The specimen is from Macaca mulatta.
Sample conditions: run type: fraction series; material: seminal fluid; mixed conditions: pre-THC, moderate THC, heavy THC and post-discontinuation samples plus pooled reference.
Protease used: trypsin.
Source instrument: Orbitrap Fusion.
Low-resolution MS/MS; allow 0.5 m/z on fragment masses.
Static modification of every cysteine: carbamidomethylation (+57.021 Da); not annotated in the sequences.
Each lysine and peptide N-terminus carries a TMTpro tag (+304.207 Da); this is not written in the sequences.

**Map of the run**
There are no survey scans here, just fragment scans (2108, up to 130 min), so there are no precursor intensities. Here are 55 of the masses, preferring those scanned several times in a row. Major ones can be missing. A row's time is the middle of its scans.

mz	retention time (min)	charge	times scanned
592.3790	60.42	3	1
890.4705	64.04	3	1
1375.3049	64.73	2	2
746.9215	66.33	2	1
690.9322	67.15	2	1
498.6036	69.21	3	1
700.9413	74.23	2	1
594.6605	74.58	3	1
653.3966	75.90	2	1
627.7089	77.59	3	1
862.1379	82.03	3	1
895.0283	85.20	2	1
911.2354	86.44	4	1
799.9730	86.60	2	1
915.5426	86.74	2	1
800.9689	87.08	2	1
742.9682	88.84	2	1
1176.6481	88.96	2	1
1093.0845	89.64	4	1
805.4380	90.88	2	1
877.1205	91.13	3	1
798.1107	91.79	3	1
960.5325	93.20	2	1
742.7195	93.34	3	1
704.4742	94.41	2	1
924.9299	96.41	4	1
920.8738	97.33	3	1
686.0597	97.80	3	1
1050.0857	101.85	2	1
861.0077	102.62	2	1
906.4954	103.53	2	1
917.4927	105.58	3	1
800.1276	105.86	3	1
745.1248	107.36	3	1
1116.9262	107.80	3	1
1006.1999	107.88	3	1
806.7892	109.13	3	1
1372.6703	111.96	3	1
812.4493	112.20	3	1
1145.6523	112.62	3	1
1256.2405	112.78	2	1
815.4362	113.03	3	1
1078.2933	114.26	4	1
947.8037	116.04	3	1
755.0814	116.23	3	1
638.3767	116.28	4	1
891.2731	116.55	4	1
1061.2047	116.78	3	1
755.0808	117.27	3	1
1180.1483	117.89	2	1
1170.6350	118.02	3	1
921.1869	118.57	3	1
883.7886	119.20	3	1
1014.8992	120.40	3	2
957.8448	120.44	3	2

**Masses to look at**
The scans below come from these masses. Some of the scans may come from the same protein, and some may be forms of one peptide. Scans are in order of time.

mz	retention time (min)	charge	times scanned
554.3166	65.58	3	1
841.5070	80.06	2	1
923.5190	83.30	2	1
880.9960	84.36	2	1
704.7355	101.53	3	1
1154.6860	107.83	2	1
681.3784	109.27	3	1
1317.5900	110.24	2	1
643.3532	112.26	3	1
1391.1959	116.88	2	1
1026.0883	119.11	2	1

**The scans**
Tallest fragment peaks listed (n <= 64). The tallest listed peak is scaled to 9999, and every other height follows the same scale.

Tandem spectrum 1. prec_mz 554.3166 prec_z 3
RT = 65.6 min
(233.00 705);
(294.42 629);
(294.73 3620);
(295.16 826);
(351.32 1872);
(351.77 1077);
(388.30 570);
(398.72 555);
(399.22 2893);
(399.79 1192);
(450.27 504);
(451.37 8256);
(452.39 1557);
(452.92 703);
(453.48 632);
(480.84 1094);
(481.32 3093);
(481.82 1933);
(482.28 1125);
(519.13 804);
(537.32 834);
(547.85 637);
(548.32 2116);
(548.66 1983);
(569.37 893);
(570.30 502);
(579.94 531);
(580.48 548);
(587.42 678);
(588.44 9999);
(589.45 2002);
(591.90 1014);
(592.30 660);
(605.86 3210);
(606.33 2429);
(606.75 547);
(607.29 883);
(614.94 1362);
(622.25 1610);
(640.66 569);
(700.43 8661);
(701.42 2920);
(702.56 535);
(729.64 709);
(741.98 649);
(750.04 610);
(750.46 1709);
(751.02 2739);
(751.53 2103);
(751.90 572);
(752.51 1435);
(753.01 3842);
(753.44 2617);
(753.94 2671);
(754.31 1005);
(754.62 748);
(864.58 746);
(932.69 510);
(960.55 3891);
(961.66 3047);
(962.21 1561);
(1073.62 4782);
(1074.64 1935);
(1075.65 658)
Interpretation: TYMPYLHK, 99%
Source protein: Beta-galactosidase (GLB1L3, I0FGL5)
Labelled peaks: 451.37 y1+ | 588.44 y2+ | 294.73 y2++ | 351.32 y3++ | 864.58 y4+ | 569.37 b2+ | 700.43 b3+ | 399.22 b4++ | 960.55 b5+ | 480.84 b5++ | 1073.62 b6+ | 537.32 b6++ | 605.86 b7++ | 548.32 precursor-H2O+++ | 452.39 y1+ 13C | 589.45 y2+ 13C | 1074.64 b6+ 13C

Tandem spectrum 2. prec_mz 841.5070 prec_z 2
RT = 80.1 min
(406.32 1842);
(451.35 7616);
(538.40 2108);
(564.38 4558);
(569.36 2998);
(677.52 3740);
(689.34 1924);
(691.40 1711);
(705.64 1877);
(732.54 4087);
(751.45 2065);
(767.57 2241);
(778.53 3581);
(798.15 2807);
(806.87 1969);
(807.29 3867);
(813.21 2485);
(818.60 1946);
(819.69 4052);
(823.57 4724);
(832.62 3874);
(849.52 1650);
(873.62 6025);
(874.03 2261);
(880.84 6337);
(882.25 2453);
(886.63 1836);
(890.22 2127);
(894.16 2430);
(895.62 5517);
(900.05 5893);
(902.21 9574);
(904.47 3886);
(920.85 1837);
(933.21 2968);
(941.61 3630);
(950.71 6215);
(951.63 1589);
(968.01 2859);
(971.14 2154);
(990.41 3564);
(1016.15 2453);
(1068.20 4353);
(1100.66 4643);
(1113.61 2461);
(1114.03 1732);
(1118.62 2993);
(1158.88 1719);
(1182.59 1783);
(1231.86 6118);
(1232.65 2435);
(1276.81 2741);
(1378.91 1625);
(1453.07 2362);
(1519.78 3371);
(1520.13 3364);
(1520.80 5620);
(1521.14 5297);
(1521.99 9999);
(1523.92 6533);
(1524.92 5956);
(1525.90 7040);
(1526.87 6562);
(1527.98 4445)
Interpretation: TYYTATLLK, 99%
Source protein: Uncharacterized protein (A0A5F7ZX84)
Labelled peaks: 451.35 y1+ | 564.38 y2+ | 677.52 y3+ | 778.53 y4+ | 849.52 y5+ | 950.71 y6+ | 1113.61 y7+ | 1276.81 y8+ | 406.32 b1+ | 569.36 b2+ | 732.54 b3+ | 904.47 b5+ | 1118.62 b7+ | 1231.86 b8+ | 886.63 b5-H2O+ | 1100.66 b7-H2O+ | 832.62 precursor-H2O++ | 951.63 y6+ 13C

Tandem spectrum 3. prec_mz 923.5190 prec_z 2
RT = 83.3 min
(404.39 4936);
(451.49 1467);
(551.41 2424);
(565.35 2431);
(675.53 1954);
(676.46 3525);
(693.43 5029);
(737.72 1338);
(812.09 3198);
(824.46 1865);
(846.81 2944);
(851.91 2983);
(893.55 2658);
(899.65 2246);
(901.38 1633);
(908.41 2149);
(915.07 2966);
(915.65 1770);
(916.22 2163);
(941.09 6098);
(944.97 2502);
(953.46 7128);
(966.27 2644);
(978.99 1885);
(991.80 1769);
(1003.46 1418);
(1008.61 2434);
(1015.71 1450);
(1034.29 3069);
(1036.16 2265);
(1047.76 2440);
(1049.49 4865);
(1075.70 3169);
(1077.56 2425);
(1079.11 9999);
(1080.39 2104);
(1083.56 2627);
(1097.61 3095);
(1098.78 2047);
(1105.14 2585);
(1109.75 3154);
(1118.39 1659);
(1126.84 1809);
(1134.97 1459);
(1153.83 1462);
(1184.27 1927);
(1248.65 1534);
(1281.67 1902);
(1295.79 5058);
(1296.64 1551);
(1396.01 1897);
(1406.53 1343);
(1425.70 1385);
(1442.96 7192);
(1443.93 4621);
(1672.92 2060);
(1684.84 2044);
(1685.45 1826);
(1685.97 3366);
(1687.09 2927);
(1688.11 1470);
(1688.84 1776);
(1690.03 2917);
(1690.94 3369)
Interpretation: VFWTDTVQNK, 99%
Source protein: Low-density lipoprotein receptor-related protein 2 (LRP2, A0A5F8ALS4)
Labelled peaks: 451.49 y1+ | 565.35 y2+ | 693.43 y3+ | 893.55 y5+ | 1008.61 y6+ | 1109.75 y7+ | 1295.79 y8+ | 1442.96 y9+ | 404.39 b1+ | 551.41 b2+ | 737.72 b3+ | 953.46 b5+ | 1153.83 b7+ | 1281.67 b8+ | 675.53 y3-H2O+ | 1296.64 y8+ 13C | 1443.93 y9+ 13C

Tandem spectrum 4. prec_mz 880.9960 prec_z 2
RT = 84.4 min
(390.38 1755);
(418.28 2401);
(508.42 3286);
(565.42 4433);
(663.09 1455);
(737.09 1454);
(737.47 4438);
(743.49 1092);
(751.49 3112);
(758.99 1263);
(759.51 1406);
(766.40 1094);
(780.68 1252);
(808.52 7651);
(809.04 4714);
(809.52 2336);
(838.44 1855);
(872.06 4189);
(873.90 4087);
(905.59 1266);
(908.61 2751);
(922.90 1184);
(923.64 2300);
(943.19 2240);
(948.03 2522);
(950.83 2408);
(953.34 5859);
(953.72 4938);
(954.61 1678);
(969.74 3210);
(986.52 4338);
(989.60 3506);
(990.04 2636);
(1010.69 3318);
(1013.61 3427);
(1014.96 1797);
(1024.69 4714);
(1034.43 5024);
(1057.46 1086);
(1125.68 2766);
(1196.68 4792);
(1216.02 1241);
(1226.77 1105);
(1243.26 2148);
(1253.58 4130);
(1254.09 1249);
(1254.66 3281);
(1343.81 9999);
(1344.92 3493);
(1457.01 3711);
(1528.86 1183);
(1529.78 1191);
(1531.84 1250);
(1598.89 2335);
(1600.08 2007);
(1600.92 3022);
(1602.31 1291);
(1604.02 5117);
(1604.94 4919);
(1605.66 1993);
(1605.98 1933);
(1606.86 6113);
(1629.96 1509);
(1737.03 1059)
Interpretation: IFWSDATQGK, 99%
Source protein: Low-density lipoprotein receptor-related protein 2 (LRP2, A0A5F8ALS4)
Labelled peaks: 508.42 y2+ | 737.47 y4+ | 808.52 y5+ | 923.64 y6+ | 1010.69 y7+ | 1196.68 y8+ | 1343.81 y9+ | 418.28 b1+ | 565.42 b2+ | 751.49 b3+ | 838.44 b4+ | 953.34 b5+ | 1024.69 b6+ | 1125.68 b7+ | 1253.58 b8+ | 905.59 y6-H2O+ | 390.38 a1+ | 872.06 precursor-H2O++ | 1344.92 y9+ 13C

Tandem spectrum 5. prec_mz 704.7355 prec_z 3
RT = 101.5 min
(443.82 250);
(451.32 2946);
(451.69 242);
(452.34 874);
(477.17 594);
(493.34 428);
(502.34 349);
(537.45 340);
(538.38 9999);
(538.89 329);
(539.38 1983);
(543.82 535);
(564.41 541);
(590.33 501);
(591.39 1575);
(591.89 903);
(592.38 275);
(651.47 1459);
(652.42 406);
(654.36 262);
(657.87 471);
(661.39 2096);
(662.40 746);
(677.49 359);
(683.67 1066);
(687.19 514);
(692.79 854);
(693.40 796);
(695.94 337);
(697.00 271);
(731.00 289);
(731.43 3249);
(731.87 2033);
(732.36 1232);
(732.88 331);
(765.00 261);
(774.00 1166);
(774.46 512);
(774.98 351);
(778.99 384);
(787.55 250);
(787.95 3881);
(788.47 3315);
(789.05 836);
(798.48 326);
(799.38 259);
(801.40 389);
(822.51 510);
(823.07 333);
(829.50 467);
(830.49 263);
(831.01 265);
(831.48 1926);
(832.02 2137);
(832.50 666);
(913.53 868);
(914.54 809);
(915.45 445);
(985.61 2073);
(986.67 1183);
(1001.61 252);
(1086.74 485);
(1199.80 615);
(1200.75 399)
Interpretation: LGWPAGVTLDM[Oxidation]ISK, 99%
Source protein: Low-density lipoprotein receptor-related protein 2 (LRP2, A0A5F8ALS4)
Labelled peaks: 451.32 y1+ | 538.38 y2+ | 651.47 y3+ | 798.48 y4+ | 913.53 y5+ | 564.41 y7++ | 661.39 b3+ | 829.50 b5+ | 985.61 b7+ | 493.34 b7++ | 1086.74 b8+ | 543.82 b8++ | 1199.80 b9+ | 657.87 b10++ | 731.43 b11++ | 787.95 b12++ | 831.48 b13++ | 591.39 b9-H2O++ | 652.42 y3+ 13C | 662.40 b3+ 13C | 830.49 b5+ 13C | 986.67 b7+ 13C | 1200.75 b9+ 13C

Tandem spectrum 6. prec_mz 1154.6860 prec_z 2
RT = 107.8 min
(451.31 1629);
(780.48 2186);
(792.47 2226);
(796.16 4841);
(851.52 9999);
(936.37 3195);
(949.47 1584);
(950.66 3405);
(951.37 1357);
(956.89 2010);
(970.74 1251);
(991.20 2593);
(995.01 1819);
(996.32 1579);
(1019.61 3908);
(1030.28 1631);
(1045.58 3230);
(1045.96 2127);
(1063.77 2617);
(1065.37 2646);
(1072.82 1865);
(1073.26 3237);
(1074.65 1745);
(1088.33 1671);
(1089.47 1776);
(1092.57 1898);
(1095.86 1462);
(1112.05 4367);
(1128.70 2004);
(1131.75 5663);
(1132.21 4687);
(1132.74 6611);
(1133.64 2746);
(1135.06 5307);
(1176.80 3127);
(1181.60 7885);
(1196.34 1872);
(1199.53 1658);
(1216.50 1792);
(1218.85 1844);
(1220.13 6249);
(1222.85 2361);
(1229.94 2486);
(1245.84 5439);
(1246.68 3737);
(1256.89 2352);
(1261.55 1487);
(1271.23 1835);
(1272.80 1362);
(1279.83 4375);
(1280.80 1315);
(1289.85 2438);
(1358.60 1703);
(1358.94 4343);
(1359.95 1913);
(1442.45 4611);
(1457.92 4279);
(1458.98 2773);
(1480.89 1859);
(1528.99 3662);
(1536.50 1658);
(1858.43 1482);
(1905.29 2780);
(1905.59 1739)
Interpretation: VTASENLLLLVASQNK, 99%
Source protein: Low-density lipoprotein receptor-related protein 2 (LRP2, A0A5F8ALS4)
Labelled peaks: 451.31 y1+ | 780.48 y4+ | 851.52 y5+ | 950.66 y6+ | 1063.77 y7+ | 1176.80 y8+ | 1289.85 y9+ | 1905.29 y15+ | 792.47 b5+ | 1019.61 b7+ | 1132.74 b8+ | 1245.84 b9+ | 1358.94 b10+ | 1457.92 b11+ | 1528.99 b12+ | 1272.80 y9-NH3+ | 1133.64 b8+ 13C | 1246.68 b9+ 13C | 1359.95 b10+ 13C | 1458.98 b11+ 13C

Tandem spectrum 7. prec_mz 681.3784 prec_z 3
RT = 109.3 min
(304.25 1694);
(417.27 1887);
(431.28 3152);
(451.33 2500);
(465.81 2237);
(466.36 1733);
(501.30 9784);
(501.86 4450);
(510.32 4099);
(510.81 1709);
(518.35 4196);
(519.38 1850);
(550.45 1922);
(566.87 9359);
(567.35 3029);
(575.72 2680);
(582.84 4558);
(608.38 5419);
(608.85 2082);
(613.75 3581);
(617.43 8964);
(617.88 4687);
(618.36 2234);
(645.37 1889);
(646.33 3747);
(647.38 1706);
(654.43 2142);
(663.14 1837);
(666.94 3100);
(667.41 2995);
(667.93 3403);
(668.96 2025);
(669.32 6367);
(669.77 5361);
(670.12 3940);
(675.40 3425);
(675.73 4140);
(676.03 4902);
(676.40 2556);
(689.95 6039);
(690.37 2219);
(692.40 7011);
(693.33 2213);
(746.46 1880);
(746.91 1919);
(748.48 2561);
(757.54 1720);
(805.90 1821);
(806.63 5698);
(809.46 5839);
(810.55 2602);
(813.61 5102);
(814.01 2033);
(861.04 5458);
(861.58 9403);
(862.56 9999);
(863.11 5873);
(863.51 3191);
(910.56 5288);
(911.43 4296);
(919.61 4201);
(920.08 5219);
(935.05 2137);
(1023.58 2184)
Interpretation: GSIWLSALTYQTLER, 99%
Source protein: Ovostatin homolog 2-like (LOC722305, F6TLI5)
Labelled peaks: 304.25 y2+ | 417.27 y3+ | 518.35 y4+ | 646.33 y5+ | 809.46 y6+ | 910.56 y7+ | 1023.58 y8+ | 748.48 b4+ | 861.58 b5+ | 510.32 b7++ | 566.87 b8++ | 617.43 b9++ | 813.61 b12++ | 431.28 b2-H2O+ or b5++ | 675.73 precursor-H2O+++ | 519.38 y4+ 13C | 647.38 y5+ 13C | 810.55 y6+ 13C

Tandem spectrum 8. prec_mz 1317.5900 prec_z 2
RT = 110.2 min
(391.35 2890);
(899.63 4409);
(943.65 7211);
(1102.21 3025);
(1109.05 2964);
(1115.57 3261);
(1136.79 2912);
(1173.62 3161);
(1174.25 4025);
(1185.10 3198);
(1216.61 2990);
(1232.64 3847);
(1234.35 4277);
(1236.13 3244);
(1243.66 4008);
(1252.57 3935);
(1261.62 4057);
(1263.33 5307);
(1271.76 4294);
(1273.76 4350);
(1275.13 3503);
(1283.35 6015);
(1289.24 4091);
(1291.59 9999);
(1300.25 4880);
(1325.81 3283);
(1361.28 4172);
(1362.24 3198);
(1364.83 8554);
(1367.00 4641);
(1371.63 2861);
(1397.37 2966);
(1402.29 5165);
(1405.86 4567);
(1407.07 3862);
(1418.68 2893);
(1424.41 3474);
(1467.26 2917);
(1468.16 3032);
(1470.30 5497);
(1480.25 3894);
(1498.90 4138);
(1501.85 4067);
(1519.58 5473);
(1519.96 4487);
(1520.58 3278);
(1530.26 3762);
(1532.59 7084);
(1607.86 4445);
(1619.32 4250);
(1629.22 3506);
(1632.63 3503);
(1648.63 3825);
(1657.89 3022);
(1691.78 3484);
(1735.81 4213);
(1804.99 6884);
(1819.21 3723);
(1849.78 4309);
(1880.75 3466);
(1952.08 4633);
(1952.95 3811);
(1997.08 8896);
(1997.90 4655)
Interpretation: WFFNSETGECELFAYGGCR, 99%
Source protein: Serine peptidase inhibitor, Kunitz type 3 (SPINT3, G7N4Q1)
Labelled peaks: 943.65 y8+ | 1232.64 y10+ | 1418.68 y12+ | 1519.58 y13+ | 1648.63 y14+ | 1735.81 y15+ | 1849.78 y16+ | 1997.08 y17+ | 899.63 b4+ | 1115.57 b6+ | 1216.61 b7+ | 1273.76 b8+ | 1691.78 b11+ | 1804.99 b12+ | 1952.08 b13+ | 1952.95 b13+ 13C | 1997.90 y17+ 13C

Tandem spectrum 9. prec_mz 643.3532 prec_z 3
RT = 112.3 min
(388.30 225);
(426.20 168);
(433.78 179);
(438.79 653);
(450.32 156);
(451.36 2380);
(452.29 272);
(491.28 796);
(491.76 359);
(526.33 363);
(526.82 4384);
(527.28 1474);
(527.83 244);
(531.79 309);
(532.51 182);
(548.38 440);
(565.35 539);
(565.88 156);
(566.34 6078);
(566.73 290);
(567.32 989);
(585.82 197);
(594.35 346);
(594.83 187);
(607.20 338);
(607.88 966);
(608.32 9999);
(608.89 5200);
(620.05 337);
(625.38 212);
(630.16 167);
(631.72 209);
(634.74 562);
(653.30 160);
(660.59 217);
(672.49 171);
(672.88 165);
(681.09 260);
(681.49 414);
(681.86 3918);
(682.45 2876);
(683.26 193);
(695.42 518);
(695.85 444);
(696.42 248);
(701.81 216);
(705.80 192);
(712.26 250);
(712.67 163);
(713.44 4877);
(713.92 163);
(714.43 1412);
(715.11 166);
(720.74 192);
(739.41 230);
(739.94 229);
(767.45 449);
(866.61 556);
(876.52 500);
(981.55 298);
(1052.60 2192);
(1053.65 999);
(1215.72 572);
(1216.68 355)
Interpretation: LYWVDAYFDK, 99%
Source protein: Low-density lipoprotein receptor-related protein 2 (LRP2, A0A5F8ALS4)
Labelled peaks: 451.36 y1+ | 566.34 y2+ | 713.44 y3+ | 876.52 y4+ | 438.79 y4++ | 531.79 y6++ | 767.45 b3+ | 866.61 b4+ | 981.55 b5+ | 491.28 b5++ | 1052.60 b6+ | 526.82 b6++ | 1215.72 b7+ | 608.32 b7++ | 681.86 b8++ | 548.38 y2-H2O+ | 695.42 y3-H2O+ | 452.29 y1+ 13C | 1053.65 b6+ 13C | 1216.68 b7+ 13C

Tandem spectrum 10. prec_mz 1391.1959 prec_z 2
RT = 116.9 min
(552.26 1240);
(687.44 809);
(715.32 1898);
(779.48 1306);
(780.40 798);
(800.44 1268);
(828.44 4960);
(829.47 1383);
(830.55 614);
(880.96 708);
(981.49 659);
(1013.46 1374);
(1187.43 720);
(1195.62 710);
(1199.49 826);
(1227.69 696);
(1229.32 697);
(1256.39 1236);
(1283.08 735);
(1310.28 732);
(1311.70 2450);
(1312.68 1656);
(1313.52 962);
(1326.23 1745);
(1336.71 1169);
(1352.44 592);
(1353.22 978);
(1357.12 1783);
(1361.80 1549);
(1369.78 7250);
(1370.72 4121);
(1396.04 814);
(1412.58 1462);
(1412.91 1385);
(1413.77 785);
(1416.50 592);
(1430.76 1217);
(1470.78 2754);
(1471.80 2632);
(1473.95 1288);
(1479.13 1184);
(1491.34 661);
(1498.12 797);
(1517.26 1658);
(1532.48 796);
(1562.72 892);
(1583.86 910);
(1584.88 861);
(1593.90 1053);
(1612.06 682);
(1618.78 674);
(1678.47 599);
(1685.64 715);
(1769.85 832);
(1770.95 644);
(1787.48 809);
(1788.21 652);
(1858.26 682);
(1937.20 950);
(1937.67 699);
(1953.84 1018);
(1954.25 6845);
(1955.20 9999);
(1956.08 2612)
Interpretation: SCYLPSWLTPQYSDASFLVSR, 99%
Source protein: Ovostatin homolog 2-like (LOC722305, F6TLI5)
Labelled peaks: 779.48 y7+ | 981.49 y9+ | 1369.78 y12+ | 1470.78 y13+ | 1583.86 y14+ | 1769.85 y15+ | 1954.25 y17+ | 1195.62 y20++ | 552.26 b2+ | 715.32 b3+ | 828.44 b4+ | 1311.70 b8+ | 1412.58 b9+ | 687.44 a3+ | 800.44 a4+ | 780.40 y7+ 13C | 829.47 b4+ 13C | 1312.68 b8+ 13C | 1370.72 y12+ 13C | 1471.80 y13+ 13C | 1584.88 y14+ 13C | 1770.95 y15+ 13C | 1955.20 y17+ 13C

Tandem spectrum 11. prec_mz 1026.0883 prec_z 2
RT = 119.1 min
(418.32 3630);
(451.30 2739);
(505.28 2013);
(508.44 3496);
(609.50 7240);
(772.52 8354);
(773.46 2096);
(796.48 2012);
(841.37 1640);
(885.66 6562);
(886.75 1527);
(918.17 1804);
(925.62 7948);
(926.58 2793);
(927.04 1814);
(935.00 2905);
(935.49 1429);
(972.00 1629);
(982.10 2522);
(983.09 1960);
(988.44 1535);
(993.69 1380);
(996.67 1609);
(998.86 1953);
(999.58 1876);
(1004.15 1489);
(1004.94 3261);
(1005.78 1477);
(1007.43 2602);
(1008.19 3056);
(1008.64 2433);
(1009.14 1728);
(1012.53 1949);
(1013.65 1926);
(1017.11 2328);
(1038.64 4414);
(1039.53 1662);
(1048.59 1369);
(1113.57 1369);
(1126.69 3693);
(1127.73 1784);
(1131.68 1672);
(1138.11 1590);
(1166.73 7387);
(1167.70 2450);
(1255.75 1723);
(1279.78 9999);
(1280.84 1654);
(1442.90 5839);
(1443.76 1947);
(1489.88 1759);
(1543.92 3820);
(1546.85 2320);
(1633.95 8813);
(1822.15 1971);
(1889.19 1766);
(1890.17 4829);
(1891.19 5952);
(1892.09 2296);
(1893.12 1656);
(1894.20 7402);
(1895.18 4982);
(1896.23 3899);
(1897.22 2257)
Interpretation: unidentified

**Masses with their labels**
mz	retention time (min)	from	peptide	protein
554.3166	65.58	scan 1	TYMPYLHK	GLB1L3
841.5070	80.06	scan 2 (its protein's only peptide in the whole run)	TYYTATLLK	Uncharacterized protein (A0A5F7ZX84) (rests on one peptide)
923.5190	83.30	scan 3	VFWTDTVQNK	LRP2
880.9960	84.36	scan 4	IFWSDATQGK	LRP2
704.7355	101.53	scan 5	LGWPAGVTLDM[Oxidation]ISK	LRP2
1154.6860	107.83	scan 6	VTASENLLLLVASQNK	LRP2
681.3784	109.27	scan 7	GSIWLSALTYQTLER	Ovostatin homolog 2-like (F6TLI5)
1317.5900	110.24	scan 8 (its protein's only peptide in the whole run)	WFFNSETGECELFAYGGCR	SPINT3 (rests on one peptide)
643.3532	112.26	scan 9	LYWVDAYFDK	LRP2
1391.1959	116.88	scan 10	SCYLPSWLTPQYSDASFLVSR	Ovostatin homolog 2-like (F6TLI5)
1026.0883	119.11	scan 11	unknown	-

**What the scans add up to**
- Scans 3, 4, 5, 6 and 9: 5 peptides of Low-density lipoprotein receptor-related protein 2 (LRP2, A0A5F8ALS4). These scans cover residues 438-447, 556-569, 884-893, 1435-1450 and 1485-1494 of its 4660 residues.
- Scans 7 and 10: 2 peptides of Ovostatin homolog 2-like (LOC722305, F6TLI5). These scans cover residues 368-388 and 981-995 of its 1392 residues.